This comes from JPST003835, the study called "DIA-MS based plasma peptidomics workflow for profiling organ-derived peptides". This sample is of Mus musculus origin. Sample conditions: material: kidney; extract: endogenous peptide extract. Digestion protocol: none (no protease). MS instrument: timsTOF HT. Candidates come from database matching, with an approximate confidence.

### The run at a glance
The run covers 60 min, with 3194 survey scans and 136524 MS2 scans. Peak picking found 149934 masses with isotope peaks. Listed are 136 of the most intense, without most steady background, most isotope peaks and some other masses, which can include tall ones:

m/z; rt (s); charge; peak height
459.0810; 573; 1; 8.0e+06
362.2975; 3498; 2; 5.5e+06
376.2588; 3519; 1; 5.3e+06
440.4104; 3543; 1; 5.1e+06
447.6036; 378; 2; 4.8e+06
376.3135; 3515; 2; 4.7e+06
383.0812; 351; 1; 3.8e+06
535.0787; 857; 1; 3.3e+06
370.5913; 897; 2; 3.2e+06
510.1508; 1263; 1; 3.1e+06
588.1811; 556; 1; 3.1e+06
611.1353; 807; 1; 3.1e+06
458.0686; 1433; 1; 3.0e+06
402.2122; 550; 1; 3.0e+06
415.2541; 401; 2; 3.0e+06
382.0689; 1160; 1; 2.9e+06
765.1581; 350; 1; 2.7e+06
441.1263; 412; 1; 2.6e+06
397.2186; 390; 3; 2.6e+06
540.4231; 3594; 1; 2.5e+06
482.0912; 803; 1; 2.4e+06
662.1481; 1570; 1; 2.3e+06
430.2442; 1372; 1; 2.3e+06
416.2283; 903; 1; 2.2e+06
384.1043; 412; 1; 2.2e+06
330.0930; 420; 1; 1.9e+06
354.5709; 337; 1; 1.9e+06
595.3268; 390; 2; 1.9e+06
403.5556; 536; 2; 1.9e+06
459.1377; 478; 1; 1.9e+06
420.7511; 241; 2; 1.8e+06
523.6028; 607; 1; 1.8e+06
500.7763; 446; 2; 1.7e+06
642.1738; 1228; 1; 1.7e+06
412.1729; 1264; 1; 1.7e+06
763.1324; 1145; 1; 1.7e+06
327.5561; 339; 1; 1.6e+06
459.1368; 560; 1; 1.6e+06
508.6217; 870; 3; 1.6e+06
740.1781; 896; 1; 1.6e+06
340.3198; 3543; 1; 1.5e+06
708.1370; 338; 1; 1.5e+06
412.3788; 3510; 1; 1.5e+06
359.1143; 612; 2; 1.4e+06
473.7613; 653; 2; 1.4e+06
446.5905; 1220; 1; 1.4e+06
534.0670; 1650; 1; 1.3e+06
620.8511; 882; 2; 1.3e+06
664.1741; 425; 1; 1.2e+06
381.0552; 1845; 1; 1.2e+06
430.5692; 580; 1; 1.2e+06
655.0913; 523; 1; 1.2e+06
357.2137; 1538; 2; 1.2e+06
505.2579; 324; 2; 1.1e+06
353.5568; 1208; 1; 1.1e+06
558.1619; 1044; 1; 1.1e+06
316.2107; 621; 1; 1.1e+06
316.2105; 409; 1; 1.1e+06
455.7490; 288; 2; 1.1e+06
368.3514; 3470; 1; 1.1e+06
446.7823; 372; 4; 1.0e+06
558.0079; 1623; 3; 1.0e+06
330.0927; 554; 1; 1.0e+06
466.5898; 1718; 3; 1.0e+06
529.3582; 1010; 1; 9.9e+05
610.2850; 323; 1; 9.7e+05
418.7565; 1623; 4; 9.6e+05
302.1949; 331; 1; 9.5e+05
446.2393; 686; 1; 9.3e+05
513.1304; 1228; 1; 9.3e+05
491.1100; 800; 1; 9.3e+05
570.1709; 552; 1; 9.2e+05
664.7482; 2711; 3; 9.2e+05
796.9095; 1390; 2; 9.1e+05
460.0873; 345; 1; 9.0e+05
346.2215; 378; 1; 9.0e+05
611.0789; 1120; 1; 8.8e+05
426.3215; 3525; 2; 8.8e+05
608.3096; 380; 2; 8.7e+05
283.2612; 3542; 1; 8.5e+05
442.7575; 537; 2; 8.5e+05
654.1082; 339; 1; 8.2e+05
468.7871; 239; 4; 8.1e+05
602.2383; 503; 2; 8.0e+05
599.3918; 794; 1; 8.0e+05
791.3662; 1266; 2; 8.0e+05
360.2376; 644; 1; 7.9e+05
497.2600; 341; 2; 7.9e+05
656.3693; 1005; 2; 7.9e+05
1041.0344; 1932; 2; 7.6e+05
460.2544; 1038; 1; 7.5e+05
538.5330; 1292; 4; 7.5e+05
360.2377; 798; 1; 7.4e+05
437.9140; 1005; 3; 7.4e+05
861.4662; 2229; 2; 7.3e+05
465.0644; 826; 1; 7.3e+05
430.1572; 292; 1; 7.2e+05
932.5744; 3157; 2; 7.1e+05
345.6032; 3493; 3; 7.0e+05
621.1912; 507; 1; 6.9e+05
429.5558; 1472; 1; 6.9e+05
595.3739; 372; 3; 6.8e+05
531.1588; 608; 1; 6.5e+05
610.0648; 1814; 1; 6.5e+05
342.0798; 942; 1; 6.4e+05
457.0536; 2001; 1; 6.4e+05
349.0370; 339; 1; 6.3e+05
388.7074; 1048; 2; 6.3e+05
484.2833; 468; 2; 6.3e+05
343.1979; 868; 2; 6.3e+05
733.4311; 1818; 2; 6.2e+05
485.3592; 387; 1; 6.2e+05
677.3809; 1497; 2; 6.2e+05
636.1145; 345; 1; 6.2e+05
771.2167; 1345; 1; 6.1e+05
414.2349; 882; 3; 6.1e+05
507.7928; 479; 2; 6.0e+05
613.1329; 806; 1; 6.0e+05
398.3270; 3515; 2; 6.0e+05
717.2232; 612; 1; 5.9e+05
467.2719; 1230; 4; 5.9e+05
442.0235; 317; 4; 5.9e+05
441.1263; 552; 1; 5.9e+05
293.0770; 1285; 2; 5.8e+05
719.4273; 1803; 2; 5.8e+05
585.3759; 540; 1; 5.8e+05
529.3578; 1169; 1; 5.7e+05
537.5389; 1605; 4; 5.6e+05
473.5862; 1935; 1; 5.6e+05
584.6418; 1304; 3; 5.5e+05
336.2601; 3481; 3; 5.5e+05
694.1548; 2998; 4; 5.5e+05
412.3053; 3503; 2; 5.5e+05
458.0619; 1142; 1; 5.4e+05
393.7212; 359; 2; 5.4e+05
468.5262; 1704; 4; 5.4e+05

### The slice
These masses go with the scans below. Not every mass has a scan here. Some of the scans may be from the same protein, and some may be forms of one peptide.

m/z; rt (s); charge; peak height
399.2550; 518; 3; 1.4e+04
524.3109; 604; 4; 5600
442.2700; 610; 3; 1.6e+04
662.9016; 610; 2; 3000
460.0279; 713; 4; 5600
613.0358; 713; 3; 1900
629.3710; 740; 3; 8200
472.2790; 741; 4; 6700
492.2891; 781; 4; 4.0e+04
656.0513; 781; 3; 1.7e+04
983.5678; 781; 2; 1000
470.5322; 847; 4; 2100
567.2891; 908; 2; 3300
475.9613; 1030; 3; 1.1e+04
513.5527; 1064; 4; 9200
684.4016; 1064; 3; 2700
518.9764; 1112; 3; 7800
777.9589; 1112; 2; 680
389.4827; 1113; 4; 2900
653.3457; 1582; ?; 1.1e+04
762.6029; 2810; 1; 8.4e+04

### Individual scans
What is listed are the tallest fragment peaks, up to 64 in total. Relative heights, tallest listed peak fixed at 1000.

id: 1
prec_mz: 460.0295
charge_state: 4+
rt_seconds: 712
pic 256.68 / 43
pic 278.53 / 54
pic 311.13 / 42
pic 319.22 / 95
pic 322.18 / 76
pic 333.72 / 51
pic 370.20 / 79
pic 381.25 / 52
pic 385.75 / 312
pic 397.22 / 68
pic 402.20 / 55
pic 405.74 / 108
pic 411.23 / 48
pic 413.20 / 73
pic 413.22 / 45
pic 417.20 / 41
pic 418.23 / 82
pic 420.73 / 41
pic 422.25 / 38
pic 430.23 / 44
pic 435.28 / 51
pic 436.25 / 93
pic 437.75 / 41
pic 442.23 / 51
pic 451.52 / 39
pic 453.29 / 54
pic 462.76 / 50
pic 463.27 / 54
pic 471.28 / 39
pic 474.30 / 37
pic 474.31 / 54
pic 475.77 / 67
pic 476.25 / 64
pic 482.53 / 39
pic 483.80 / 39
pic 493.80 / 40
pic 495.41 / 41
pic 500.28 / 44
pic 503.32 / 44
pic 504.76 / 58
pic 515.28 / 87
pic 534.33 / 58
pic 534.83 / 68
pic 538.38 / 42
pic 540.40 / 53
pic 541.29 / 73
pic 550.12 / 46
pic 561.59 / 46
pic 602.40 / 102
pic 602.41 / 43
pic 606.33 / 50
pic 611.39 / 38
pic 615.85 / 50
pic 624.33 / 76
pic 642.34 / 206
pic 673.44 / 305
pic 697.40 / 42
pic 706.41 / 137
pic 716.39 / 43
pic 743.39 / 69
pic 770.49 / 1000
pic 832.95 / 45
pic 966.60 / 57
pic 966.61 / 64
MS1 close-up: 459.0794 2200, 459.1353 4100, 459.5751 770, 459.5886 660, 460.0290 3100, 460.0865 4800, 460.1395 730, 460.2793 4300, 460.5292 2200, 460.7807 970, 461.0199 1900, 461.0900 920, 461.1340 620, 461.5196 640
Proposed peptides:
* KTPVSEKTPVPAKRLVS [0.99]
From: Ladinin-1 (Lad1, P57016)
Fragment assignments:
y7++ 385.75
int PVSE 413.20
y8++ 435.28
b8++ 436.25
int PAKR 453.29
y13+++ 471.28
y4 474.30
b9-H2O++ 475.77
b9-NH3++ 476.25
y9++ 483.80
y10++ 534.33
y10++ M+1 534.83
int PVSEK 541.29
y5 602.40
b6-H2O 624.33
b6 642.34
y6 673.44
y13-H2O++ 697.40
y13++ 706.41
y7 770.49
y9 966.61

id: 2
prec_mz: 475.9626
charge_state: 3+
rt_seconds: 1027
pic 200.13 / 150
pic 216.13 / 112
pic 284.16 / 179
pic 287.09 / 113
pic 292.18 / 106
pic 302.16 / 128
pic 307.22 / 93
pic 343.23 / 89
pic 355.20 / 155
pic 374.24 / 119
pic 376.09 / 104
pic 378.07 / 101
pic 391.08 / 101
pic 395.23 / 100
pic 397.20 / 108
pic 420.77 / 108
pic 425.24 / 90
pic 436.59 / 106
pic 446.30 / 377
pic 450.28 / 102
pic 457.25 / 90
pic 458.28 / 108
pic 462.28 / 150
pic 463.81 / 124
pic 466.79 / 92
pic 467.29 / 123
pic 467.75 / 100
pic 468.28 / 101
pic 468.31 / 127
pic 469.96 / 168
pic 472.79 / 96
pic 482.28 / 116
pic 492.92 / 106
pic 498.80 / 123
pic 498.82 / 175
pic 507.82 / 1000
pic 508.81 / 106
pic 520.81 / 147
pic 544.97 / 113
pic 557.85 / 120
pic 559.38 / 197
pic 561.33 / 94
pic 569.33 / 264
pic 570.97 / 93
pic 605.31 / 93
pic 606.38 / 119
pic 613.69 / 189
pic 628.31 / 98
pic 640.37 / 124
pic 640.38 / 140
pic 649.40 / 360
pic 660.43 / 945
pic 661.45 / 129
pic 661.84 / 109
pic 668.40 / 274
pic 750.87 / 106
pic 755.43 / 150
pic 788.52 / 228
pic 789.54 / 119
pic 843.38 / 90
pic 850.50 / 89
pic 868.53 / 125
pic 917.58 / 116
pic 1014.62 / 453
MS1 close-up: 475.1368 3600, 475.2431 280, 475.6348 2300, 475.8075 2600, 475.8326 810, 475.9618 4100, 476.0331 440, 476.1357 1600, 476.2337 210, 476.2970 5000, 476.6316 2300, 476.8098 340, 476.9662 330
Proposed peptides:
* KSPVPEKTLVSLK [0.99]
From: Ladinin-1 (Lad1, P57016)
Fragment assignments:
b2 216.13
int PEK 355.20
b4-NH3 395.23
b8-H2O++ 425.24
y4 446.30
y8-H2O++ 450.28
p-H2O+++ 469.96
b9-NH3++ 482.28
y9++ 507.82
y5 559.38
int PEKTL 569.33
b12++ 640.38
y12++ 649.40
y6 660.43
int PEKTLV 668.40
y7 788.52
y8 917.58
y9 1014.62

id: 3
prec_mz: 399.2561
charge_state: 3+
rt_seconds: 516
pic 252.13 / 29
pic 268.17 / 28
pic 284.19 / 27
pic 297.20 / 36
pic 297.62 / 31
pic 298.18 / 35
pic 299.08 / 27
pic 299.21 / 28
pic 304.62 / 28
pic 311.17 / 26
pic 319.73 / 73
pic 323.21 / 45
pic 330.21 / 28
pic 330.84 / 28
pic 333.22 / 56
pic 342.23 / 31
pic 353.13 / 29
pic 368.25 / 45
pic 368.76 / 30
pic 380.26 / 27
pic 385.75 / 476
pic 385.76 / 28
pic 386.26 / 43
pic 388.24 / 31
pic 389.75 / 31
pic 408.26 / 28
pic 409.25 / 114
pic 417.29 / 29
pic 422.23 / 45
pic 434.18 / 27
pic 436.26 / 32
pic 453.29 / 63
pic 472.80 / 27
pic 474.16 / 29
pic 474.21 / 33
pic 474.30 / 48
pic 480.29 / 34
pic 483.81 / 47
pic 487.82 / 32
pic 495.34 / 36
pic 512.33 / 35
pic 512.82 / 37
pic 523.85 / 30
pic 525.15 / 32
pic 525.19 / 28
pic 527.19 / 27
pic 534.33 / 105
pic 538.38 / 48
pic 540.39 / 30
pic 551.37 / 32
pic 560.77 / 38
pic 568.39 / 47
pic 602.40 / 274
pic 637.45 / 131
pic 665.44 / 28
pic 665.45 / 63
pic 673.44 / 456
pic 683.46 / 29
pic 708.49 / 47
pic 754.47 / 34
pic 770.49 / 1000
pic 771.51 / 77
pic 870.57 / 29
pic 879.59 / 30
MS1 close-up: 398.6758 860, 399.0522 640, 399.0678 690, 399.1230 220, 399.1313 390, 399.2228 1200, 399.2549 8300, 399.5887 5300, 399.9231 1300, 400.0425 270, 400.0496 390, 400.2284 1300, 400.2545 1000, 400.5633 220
Against scan 1, the neutral mass is about 641.34 Da lighter. Recurring here: scan 1's y4, y5, y6, y7, y7++, y9++ and y10++.
Proposed peptides:
* KTPVPAKRLVS [0.99]
From: Ladinin-1 (Lad1, P57016)
Fragment assignments:
int TPV 298.18
a3 299.21
y7++ 385.75
b4-H2O 408.26
b4-NH3 409.25
int PAKR 453.29
y4 474.30
y9++ 483.81
y10++ 534.33
y5 602.40
int PAKRLV 665.45
y6 673.44
y7 770.49

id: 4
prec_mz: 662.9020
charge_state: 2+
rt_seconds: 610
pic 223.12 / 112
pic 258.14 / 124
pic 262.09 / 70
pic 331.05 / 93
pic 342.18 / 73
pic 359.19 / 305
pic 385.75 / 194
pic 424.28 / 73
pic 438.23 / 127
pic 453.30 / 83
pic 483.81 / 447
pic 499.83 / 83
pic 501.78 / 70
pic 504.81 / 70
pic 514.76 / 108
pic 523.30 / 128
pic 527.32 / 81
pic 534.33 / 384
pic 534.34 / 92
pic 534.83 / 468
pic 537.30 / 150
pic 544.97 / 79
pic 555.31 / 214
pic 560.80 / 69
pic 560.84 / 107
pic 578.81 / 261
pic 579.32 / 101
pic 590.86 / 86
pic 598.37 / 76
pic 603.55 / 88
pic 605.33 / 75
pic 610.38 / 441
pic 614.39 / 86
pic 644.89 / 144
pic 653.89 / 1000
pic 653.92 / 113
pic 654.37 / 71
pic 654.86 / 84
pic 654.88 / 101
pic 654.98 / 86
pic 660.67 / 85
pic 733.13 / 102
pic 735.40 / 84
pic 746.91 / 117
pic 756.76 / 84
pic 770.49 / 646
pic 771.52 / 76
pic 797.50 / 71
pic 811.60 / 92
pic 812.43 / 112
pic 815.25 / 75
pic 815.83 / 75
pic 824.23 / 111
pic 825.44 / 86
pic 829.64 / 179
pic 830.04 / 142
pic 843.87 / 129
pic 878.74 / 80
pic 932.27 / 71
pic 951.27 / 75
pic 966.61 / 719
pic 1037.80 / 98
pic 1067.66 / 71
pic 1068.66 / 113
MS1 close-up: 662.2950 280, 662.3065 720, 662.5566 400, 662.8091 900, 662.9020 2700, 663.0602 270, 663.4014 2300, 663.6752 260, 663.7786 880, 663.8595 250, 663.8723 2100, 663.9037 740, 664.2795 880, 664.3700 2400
Compared with scan 3, this peptide measures about 129.04 Da heavier. Shared peaks include scan 3's y7, y7++, y9++ and y10++.
Proposed peptides:
* EKTPVPAKRLVS [0.99]
From: Ladinin-1 (Lad1, P57016)
Fragment assignments:
b2 258.14
b3 359.19
y7++ 385.75
b4-H2O 438.23
y9++ 483.81
a5 527.32
y10++ 534.33
y10++ M+1 534.83
b5-H2O 537.30
b5 555.31
b10++ 560.84
y11++ 598.37
b11++ 610.38
p-H2O++ 653.89
y7 770.49
y9 966.61
y10 1067.66

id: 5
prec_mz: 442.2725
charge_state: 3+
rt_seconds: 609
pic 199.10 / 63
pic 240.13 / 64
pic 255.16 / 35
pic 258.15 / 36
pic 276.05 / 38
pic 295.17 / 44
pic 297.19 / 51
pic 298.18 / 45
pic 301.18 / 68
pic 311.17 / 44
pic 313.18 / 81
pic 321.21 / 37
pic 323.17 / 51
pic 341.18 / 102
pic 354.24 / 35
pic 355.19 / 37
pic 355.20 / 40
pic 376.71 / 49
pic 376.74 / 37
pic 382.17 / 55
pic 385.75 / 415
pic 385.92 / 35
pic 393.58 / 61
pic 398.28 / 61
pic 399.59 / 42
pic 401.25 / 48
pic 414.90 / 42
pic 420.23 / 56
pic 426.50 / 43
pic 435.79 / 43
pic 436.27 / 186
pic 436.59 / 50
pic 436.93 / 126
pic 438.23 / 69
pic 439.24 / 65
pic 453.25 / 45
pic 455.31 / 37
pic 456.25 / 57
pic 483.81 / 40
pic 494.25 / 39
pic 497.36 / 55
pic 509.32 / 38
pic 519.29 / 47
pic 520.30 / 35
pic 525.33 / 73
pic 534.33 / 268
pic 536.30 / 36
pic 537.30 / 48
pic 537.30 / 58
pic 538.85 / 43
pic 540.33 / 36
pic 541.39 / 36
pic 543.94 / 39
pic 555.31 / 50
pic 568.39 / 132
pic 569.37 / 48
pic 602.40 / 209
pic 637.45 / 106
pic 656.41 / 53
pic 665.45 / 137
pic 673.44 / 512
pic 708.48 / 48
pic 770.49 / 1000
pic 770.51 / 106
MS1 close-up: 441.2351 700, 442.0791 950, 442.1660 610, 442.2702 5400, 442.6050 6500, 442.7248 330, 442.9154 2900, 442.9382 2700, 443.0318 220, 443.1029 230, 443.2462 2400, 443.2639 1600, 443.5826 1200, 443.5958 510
Same neutral mass as scan 4, in a different charge state and at about the same time. Shared peaks include that scan's b2, b5, y7, y7++, y9++ and y10++.
Proposed peptides:
* EKTPVPAKRLVS [0.99]
From: Ladinin-1 (Lad1, P57016)
Fragment assignments:
b2-H2O 240.13
b2 258.15
int TPV 298.18
b3-H2O 341.18
y7-H2O++ 376.74
y7++ 385.75
p-H2O+++ 436.27
p-NH3+++ 436.59
b4-H2O 438.23
b4 456.25
y9++ 483.81
int KRLV 497.36
y10-H2O++ 525.33
y10++ 534.33
b5-H2O 537.30
b5 555.31
y5 602.40
y6-NH3 656.41
int PAKRLV 665.45
y6 673.44
y7 770.49

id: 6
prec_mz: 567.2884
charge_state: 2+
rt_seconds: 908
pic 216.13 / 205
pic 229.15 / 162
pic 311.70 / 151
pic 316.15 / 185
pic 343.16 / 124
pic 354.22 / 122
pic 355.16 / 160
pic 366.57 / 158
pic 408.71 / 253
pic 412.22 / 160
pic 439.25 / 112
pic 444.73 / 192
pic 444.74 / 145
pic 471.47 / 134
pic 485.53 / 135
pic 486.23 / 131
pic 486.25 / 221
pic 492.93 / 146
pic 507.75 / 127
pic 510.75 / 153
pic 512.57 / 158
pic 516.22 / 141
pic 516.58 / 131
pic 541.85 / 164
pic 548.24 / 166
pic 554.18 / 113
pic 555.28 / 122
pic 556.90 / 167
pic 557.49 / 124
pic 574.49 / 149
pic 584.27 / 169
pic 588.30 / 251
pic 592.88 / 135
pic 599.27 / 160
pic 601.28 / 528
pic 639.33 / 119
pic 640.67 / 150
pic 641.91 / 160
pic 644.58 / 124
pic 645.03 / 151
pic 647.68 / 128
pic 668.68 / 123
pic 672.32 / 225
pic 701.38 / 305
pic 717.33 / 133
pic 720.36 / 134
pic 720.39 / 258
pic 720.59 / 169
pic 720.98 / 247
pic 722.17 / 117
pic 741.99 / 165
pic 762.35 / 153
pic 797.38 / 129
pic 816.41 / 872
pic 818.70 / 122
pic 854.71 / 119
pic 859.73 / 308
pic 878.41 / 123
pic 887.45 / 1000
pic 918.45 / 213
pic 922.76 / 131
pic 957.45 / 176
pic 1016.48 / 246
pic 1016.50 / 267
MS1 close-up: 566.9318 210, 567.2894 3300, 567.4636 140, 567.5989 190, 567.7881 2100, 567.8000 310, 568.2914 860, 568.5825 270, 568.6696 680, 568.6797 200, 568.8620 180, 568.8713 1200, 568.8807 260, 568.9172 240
Proposed peptides:
* SKPSTSLDAEV [0.90]
From: Ladinin-1 (Lad1, P57016)
Fragment assignments:
b2 216.13
int SLD 316.15
b8++ 408.71
int PSTSL 486.25
b6 588.30
int PSTSLD 601.28
b7 701.38
b8 816.41
b9 887.45
y9 918.45
b10 1016.48

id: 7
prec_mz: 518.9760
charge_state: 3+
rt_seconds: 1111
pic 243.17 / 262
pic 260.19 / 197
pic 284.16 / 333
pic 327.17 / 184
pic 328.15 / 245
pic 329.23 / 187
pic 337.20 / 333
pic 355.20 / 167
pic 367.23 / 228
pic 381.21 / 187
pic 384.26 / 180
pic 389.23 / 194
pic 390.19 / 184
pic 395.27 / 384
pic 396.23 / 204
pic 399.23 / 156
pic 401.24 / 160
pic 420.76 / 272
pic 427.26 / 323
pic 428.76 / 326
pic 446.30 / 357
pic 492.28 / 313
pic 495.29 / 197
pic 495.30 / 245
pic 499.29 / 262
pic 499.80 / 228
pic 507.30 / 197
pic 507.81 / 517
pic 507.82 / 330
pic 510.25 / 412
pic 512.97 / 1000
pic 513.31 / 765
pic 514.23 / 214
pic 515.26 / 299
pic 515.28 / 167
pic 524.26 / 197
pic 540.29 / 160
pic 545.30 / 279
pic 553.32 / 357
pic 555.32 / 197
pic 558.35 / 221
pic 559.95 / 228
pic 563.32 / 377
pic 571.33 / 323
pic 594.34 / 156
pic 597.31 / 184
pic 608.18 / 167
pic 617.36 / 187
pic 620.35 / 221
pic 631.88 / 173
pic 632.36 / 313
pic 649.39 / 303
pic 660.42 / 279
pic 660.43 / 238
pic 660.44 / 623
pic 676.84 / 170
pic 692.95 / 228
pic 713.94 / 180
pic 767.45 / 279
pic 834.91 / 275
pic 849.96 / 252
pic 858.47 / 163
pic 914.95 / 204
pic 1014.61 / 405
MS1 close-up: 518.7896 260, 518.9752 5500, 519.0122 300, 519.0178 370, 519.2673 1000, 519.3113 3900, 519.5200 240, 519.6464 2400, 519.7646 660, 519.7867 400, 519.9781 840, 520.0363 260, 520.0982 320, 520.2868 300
Relative to scan 2, the neutral mass is about 129.04 Da heavier. Shared peaks include scan 2's y4, y6, y9, y9++ and y12++.
Proposed peptides:
* EKSPVPEKTLVSLK [0.90]
From: Ladinin-1 (Lad1, P57016)
Fragment assignments:
y2-NH3 243.17
y2 260.19
int SPV 284.16
b3-H2O 327.17
b3-NH3 328.15
int PEK 355.20
int SPVP 381.21
int TLVS 401.24
y4 446.30
y9-NH3++ 499.29
y9++ 507.81
p-H2O+++ 512.97
b5-NH3 524.26
b10++ 555.32
y12++ 649.39
y6 660.43
y9 1014.61

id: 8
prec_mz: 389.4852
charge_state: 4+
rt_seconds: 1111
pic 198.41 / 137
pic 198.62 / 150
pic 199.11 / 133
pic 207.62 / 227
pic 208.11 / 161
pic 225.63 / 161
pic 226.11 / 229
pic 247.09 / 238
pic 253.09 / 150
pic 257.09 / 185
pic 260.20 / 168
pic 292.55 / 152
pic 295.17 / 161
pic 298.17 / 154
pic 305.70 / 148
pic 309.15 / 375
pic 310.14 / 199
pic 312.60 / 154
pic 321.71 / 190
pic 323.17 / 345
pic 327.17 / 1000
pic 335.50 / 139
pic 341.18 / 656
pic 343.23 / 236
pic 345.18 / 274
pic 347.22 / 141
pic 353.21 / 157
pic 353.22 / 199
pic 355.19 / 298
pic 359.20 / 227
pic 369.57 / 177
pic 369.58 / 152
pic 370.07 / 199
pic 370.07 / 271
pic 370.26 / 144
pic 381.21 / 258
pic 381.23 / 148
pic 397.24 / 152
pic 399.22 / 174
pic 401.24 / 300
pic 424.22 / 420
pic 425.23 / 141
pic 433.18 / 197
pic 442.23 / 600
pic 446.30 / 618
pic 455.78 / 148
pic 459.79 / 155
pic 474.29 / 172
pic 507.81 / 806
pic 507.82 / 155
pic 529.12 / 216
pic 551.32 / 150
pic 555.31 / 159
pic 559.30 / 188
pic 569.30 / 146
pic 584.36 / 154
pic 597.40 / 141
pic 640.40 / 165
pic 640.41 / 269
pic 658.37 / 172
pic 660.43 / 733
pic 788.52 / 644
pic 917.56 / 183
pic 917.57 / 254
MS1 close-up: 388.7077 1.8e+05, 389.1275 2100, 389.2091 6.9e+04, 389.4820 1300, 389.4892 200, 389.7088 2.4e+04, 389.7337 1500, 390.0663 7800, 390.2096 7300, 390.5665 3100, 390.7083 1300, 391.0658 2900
Same neutral mass as scan 7, at another charge and at about the same time. Recurring here: scan 7's b10++, y2, y4, y6 and y9++.
Proposed peptides:
* EKSPVPEKTLVSLK [0.99]
From: Ladinin-1 (Lad1, P57016)
Fragment assignments:
y2 260.20
y6-H2O++ 321.71
b3-H2O 327.17
int KTL 343.23
b3 345.18
int SPVP 381.21
int TLVS 401.24
b4-H2O 424.22
b4 442.23
y4 446.30
y9++ 507.81
int PVPEK 551.32
b10++ 555.31
y6 660.43
y7 788.52
y8 917.57

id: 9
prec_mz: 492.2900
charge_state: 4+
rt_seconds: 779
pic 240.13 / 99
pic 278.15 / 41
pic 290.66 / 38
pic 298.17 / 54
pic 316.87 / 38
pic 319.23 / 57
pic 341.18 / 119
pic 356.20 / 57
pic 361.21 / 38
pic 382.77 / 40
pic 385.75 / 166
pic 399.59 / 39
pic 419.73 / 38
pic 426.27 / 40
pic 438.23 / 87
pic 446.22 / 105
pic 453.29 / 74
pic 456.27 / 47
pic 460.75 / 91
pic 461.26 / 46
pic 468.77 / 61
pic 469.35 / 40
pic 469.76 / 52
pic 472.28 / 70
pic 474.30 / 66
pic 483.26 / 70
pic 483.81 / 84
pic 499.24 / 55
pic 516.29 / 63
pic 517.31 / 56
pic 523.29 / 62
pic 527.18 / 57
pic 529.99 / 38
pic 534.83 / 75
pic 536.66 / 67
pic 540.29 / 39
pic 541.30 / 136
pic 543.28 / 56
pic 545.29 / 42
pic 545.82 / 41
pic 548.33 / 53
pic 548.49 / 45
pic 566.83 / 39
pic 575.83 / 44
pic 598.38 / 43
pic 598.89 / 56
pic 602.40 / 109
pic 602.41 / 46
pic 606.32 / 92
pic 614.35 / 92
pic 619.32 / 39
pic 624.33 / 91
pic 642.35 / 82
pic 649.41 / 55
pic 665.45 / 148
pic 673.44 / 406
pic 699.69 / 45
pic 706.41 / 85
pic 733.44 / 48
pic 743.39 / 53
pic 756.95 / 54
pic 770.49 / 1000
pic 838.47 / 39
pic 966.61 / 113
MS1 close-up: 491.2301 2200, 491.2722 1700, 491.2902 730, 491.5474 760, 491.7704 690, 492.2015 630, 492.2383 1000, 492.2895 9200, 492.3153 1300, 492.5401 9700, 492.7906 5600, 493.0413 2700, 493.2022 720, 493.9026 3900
Against scan 1, the neutral mass is about 129.04 Da heavier. Shared peaks include that scan's y4, y5, y6, y7, y7++, y9, y9++ and y13++.
Proposed peptides:
* EKTPVSEKTPVPAKRLVS [0.99]
From: Ladinin-1 (Lad1, P57016)
Fragment assignments:
b2-H2O 240.13
int TPV 298.17
b3-H2O 341.18
y7++ 385.75
y8-H2O++ 426.27
b4-H2O 438.23
int SEKT 446.22
int PAKR 453.29
y4 474.30
y9++ 483.81
y15+++ 536.66
b10-H2O++ 540.29
int PVSEK 541.30
y11++ 598.38
y5 602.40
a6 614.35
b6-H2O 624.33
b6 642.35
int PVPAKR 649.41
int PAKRLV 665.45
y6 673.44
y13++ 706.41
y7 770.49
y9 966.61

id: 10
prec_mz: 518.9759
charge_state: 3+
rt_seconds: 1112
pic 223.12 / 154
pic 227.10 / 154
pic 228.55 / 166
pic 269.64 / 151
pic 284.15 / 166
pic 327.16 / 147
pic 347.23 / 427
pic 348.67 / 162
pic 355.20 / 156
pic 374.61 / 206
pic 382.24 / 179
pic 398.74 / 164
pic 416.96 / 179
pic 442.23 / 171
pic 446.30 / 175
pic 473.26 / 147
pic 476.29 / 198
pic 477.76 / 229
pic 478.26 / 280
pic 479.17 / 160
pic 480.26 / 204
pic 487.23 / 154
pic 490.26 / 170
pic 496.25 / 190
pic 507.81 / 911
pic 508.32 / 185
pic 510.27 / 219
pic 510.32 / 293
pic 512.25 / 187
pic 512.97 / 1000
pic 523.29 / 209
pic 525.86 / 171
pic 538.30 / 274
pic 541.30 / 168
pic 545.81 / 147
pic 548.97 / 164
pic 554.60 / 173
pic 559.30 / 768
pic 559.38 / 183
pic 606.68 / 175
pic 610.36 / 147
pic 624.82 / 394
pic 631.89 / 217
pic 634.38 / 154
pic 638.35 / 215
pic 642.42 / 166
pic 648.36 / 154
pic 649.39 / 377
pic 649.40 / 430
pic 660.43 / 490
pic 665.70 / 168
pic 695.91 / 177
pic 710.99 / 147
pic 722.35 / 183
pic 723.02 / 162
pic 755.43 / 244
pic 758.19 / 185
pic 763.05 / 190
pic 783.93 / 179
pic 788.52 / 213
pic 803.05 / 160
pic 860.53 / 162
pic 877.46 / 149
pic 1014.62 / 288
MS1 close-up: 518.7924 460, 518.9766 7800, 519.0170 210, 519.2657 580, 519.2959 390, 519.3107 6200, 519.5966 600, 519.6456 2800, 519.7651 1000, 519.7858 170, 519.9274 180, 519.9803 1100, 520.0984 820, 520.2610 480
Same precursor as scan 7 and at about the same time. Recurring here: scan 7's y4, y6, y9, y9++ and y12++.
Proposed peptides:
* EKSPVPEKTLVSLK [0.99]
From: Ladinin-1 (Lad1, P57016)
Fragment assignments:
b3-H2O 327.16
y3 347.23
b4 442.23
y4 446.30
b9-NH3++ 490.26
y9++ 507.81
p-H2O+++ 512.97
b5-H2O 523.29
b5 541.30
y5 559.38
a6 610.36
b6 638.35
y6-H2O 642.42
b12++ 648.36
y12++ 649.39
y6 660.43
b13-H2O++ 695.91
y7 788.52
b8-H2O 877.46
y9 1014.62

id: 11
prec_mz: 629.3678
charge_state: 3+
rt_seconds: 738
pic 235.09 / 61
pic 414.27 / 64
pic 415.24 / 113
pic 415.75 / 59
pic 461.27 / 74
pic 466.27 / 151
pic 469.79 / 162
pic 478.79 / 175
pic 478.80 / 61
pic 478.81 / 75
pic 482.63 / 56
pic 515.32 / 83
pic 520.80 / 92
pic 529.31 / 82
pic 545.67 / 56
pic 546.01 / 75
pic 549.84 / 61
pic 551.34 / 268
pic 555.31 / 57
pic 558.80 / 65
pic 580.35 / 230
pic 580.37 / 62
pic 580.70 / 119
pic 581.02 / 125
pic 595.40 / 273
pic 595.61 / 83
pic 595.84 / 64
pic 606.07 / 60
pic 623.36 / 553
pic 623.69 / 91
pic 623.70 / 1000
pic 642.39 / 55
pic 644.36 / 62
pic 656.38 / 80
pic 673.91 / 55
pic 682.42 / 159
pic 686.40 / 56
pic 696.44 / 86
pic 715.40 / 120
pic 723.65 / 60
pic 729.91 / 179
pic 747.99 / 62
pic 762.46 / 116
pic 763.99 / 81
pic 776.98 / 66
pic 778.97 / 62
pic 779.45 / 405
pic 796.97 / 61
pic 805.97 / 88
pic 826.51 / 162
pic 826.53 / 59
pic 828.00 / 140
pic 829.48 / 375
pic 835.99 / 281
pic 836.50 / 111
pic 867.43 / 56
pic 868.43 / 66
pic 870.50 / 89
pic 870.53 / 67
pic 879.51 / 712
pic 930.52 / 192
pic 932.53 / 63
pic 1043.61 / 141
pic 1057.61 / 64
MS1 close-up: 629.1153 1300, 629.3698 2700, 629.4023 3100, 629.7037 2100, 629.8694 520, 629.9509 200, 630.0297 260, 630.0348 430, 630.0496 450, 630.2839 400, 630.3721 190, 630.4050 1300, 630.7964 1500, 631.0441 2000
Proposed peptides:
* KSLVSEAKLTPKKAAVSE [0.99]
From: Ladinin-1 (Lad1, P57016)
Fragment assignments:
y2 235.09
int AKLT 414.27
y8++ 415.24
b9-H2O++ 469.79
b9++ 478.79
b5 515.32
b10-NH3++ 520.80
b10++ 529.31
int PKKAAV 595.40
p-H2O+++ 623.36
p-NH3+++ 623.70
b6 644.36
y13++ 686.40
b7 715.40
y14++ 729.91
b15++ 776.98
y15++ 779.45
b16++ 826.51
y8 829.48
y16++ 835.99
y17-H2O++ 870.50
y17++ 879.51
y9 930.52
y10 1043.61
b10 1057.61

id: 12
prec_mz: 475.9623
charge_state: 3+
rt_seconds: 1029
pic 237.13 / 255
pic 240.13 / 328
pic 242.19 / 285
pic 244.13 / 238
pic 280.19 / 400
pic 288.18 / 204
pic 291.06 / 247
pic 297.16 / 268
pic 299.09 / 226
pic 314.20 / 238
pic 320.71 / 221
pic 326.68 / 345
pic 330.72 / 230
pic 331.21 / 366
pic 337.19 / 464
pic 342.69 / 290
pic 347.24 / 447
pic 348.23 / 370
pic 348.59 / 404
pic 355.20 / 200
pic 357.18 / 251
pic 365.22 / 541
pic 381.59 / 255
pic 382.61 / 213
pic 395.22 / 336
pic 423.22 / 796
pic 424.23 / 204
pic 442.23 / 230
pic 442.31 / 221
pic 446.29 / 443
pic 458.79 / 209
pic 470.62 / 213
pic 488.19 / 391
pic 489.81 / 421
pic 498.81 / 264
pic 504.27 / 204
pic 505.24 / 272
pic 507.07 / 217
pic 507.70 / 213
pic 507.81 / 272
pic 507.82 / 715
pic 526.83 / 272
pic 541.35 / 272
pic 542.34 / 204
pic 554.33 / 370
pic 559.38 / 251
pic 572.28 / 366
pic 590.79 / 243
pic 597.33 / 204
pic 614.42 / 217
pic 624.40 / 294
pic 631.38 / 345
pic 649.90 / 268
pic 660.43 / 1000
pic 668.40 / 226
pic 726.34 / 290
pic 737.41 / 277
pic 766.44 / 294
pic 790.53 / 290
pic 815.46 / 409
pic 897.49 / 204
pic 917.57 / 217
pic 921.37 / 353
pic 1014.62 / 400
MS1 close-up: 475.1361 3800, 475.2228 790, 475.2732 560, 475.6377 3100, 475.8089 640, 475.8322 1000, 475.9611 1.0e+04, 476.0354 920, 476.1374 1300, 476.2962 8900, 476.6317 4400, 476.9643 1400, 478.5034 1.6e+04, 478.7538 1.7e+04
The same precursor as scan 2 and at about the same time. Recurring here: that scan's y4, y5, y6, y8, y9 and y9++.
Proposed peptides:
* KSPVPEKTLVSLK [0.90]
From: Ladinin-1 (Lad1, P57016)
Fragment assignments:
y2-H2O 242.19
int TLV 314.20
y6++ 330.72
int PEK 355.20
b4-NH3 395.22
int PVPE 423.22
y4 446.29
y9-H2O++ 498.81
y9++ 507.82
y5 559.38
b12-H2O++ 631.38
y6 660.43
int PEKTLV 668.40
b7 766.44
y8 917.57
y9 1014.62

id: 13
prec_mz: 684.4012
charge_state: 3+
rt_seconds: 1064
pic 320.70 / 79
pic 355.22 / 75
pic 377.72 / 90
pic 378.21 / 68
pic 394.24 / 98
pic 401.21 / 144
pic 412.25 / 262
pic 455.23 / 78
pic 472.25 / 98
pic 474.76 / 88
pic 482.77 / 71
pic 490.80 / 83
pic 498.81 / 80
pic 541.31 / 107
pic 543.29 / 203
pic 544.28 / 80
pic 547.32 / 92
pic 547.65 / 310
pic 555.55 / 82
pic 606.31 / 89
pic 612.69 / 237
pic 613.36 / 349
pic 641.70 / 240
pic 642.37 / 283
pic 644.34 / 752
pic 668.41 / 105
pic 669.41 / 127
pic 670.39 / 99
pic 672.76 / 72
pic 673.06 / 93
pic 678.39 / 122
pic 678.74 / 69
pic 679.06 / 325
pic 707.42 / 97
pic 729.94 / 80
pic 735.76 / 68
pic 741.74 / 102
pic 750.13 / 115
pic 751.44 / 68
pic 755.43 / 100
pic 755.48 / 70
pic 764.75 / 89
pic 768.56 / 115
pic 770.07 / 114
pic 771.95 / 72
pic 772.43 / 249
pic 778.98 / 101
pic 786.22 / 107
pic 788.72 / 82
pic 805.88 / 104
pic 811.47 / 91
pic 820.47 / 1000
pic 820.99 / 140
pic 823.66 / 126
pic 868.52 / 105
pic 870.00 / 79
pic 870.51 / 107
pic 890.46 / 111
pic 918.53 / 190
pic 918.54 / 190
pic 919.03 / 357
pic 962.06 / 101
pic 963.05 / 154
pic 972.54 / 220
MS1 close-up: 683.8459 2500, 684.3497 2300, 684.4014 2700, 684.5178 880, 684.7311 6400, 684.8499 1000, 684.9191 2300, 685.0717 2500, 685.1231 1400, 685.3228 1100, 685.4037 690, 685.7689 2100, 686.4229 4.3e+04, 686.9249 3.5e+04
Proposed peptides:
* KSPVPEKTLVSLKTAAPER [0.99]
From: Ladinin-1 (Lad1, P57016)
Fragment assignments:
y7-H2O++ 377.72
y7-NH3++ 378.21
b4-H2O 394.24
y3 401.21
b4 412.25
y4-NH3 455.23
y4 472.25
b9++ 490.80
y5 543.29
y17+++ 612.69
y18+++ 641.70
y6 644.34
p-H2O+++ 678.39
y13++ 707.42
y14++ 771.95
y7 772.43
y15-H2O++ 811.47
y15++ 820.47
y16++ 870.00
y16++ M+1 870.51
y17++ 918.54
y17++ M+1 919.03
y18++ 962.06
y9 972.54

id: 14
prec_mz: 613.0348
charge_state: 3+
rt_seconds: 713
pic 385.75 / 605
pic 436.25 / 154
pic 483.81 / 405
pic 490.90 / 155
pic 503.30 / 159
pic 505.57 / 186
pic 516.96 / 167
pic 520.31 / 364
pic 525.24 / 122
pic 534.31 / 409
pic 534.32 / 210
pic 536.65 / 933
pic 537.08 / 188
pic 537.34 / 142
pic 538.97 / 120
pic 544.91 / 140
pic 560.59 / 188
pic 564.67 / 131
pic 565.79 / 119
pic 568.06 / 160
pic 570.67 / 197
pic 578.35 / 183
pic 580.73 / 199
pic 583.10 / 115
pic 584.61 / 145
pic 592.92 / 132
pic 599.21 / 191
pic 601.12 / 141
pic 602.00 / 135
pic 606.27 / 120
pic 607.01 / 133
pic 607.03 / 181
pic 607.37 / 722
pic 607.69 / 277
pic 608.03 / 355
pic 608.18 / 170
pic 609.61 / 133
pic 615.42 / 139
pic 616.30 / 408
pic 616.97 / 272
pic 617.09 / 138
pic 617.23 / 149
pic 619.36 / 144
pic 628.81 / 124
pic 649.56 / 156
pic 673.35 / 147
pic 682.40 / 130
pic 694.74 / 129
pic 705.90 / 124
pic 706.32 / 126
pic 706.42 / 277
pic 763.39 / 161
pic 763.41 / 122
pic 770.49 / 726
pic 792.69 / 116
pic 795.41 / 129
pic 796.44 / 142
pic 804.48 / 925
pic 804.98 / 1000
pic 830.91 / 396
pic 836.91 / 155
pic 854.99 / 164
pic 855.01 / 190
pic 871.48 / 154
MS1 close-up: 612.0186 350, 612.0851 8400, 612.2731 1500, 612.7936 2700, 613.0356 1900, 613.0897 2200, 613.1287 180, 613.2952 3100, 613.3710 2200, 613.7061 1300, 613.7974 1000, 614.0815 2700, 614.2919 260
The same neutral mass as scan 1, at another charge and at about the same time. Shared peaks include that scan's b8++, y7, y7++, y9++ and y13++.
Proposed peptides:
* KTPVSEKTPVPAKRLVS [0.90]
From: Ladinin-1 (Lad1, P57016)
Fragment assignments:
y7++ 385.75
b8++ 436.25
y9++ 483.81
b10++ 534.31
y15+++ 536.65
p-H2O+++ 607.03
p-NH3+++ 607.37
b13++ 682.40
y13++ 706.42
y7 770.49
y15++ 804.48
y15++ M+1 804.98
y16++ 855.01
b8 871.48

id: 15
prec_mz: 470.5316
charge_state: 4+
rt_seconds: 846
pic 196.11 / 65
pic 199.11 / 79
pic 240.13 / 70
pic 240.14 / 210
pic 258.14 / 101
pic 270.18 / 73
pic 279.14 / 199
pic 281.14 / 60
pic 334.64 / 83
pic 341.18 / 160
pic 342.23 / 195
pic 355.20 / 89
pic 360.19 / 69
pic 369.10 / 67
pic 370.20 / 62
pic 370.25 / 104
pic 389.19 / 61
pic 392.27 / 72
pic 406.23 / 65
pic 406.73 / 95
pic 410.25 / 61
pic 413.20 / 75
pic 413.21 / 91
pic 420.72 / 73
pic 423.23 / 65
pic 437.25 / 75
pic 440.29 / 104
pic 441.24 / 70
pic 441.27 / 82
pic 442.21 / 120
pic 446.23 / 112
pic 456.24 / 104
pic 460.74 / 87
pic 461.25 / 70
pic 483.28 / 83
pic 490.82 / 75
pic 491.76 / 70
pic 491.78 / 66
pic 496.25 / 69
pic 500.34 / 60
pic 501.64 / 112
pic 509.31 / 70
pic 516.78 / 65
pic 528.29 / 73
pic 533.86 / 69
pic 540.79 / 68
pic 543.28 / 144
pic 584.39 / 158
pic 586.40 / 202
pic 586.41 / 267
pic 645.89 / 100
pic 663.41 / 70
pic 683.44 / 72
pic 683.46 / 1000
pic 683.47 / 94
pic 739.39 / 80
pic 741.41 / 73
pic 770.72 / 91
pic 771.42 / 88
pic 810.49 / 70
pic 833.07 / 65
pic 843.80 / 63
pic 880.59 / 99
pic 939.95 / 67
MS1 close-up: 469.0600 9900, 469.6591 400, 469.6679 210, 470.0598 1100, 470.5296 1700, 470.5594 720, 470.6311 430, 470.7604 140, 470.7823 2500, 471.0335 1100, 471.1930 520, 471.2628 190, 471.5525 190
Compared with scan 9, the neutral mass is about 87.03 Da lighter. Shifted by that mass, divided by the ion's charge: scan 9's y6 to 586.40 (y5 here), y7 to 683.46 (y6 here), y7++ to 342.23 (y6++ here), y9++ to 440.29 (y8++ here).
Proposed peptides:
* EKTPVSEKTPVPAKRLV [0.90]
From: Ladinin-1 (Lad1, P57016)
Fragment assignments:
b2-H2O 240.14
b2 258.14
b3-H2O 341.18
y6++ 342.23
y10+++ 370.25
int PVSE 413.20
y8++ 440.29
b8-H2O++ 441.24
b4 456.24
y9++ 490.82
b9-H2O++ 491.76
b10-NH3++ 540.79
y5 586.40
y6 683.46

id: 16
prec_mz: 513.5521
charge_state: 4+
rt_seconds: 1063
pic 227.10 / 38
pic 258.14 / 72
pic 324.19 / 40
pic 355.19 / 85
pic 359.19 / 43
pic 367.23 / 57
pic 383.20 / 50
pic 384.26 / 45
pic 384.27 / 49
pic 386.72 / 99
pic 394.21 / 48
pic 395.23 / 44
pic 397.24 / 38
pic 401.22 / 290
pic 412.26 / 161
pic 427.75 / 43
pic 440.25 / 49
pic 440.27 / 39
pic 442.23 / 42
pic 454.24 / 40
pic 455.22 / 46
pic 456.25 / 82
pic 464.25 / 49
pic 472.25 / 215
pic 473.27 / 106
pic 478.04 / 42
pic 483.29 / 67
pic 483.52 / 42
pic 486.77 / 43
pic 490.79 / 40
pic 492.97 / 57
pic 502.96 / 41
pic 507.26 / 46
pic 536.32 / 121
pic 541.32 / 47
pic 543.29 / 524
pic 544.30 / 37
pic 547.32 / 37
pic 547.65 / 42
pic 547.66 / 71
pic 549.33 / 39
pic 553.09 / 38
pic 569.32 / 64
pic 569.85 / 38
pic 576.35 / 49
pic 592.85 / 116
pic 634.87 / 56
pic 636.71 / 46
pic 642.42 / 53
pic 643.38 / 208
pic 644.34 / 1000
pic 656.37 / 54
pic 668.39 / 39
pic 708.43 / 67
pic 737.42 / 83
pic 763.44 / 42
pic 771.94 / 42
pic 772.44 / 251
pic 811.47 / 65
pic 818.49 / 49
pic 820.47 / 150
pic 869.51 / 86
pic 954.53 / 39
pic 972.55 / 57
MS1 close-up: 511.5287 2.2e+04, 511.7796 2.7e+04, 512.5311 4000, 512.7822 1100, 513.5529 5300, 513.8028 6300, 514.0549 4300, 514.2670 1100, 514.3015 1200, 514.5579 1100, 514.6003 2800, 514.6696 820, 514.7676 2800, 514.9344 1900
Same neutral mass as scan 13, at another charge and at about the same time. The peaks in common include that scan's y3, y4, y5, y6, y7, y9, y14++ and y15++.
Proposed peptides:
* KSPVPEKTLVSLKTAAPER [0.99]
From: Ladinin-1 (Lad1, P57016)
Fragment assignments:
int EKT 359.19
y3-H2O 383.20
a4 384.26
y7++ 386.72
b4-NH3 395.23
y3 401.22
b4 412.26
y4-H2O 454.24
y4-NH3 455.22
y4 472.25
y9++ 486.77
b9++ 490.79
y10++ 536.32
y5 543.29
y15+++ 547.32
y15+++ M+1 547.66
y11++ 592.85
y12-NH3++ 634.87
y12++ 643.38
y6 644.34
y14-NH3++ 763.44
y14++ 771.94
y7 772.44
y15-H2O++ 811.47
y15++ 820.47
y9-H2O 954.53
y9 972.55

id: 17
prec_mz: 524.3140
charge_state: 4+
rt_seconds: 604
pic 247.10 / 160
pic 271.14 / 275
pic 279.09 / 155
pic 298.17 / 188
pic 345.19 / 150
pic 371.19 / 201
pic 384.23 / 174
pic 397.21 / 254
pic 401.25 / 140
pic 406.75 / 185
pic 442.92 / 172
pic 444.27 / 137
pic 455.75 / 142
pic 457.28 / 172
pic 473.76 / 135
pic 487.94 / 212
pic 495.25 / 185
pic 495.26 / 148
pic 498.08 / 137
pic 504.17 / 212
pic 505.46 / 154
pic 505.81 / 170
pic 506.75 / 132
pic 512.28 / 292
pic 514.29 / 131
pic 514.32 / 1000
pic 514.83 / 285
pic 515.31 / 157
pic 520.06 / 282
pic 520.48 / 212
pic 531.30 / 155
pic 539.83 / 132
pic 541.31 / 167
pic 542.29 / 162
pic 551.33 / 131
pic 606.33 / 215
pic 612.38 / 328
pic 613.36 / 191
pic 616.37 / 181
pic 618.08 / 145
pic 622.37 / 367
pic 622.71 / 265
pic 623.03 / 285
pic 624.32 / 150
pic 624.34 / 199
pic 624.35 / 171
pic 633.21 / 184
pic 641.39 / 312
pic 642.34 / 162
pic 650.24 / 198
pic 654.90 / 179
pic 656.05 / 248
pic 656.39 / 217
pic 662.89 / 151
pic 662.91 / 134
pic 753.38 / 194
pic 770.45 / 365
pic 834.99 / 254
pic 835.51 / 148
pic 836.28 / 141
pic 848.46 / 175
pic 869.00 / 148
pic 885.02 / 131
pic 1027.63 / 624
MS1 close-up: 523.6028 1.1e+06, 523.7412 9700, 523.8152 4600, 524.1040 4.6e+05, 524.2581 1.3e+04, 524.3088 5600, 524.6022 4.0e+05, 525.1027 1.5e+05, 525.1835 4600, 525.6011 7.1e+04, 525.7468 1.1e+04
Compared with scan 1, the neutral mass is about 257.14 Da heavier. The peaks in common include scan 1's b6. Shifted by that mass, divided by the ion's charge: scan 1's y7 to 1027.63 (y9 here), y7++ to 514.32 (y9++ here), y9++ to 612.38 (y11++ here), y10++ to 662.89 (y12++ here), y13++ to 834.99 (y15++ here).
Proposed peptides:
* KTPVSEKTPVPAKRLVSEK [0.90]
From: Ladinin-1 (Lad1, P57016)
Fragment assignments:
y8-NH3++ 457.28
y9++ 514.32
p-NH3++++ 520.06
y11++ 612.38
y17+++ 622.37
b6-H2O 624.34
b6 642.34
y18+++ 656.05
y12++ 662.89
b7 770.45
y15++ 834.99
y9 1027.63

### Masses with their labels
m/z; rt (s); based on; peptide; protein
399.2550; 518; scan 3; KTPVPAKRLVS; Lad1
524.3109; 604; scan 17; KTPVSEKTPVPAKRLVSEK; Lad1
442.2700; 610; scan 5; EKTPVPAKRLVS; Lad1
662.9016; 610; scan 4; EKTPVPAKRLVS; Lad1
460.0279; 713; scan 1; KTPVSEKTPVPAKRLVS; Lad1
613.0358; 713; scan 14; KTPVSEKTPVPAKRLVS; Lad1
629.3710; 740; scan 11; KSLVSEAKLTPKKAAVSE; Lad1
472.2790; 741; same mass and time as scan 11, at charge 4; KSLVSEAKLTPKKAAVSE; Lad1
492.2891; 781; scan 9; EKTPVSEKTPVPAKRLVS; Lad1
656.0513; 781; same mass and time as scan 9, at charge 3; EKTPVSEKTPVPAKRLVS; Lad1
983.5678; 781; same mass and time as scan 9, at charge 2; EKTPVSEKTPVPAKRLVS; Lad1
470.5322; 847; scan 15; EKTPVSEKTPVPAKRLV; Lad1
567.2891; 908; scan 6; SKPSTSLDAEV; Lad1
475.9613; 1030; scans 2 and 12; KSPVPEKTLVSLK; Lad1
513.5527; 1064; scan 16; KSPVPEKTLVSLKTAAPER; Lad1
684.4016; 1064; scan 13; KSPVPEKTLVSLKTAAPER; Lad1
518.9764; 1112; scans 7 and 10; EKSPVPEKTLVSLK; Lad1
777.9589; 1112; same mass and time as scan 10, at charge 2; EKSPVPEKTLVSLK; Lad1
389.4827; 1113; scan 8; EKSPVPEKTLVSLK; Lad1
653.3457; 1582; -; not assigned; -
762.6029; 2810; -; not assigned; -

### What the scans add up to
- Scans 1, 2, 3, 4, 5, 6, 7, 8, 9, 10, 11, 12, 13, 14, 15, 16 and 17: 11 peptides of Ladinin-1 (Lad1, P57016). These scans cover residues 185-204, 238-257, 287-304 and 518-528 of its 528 residues.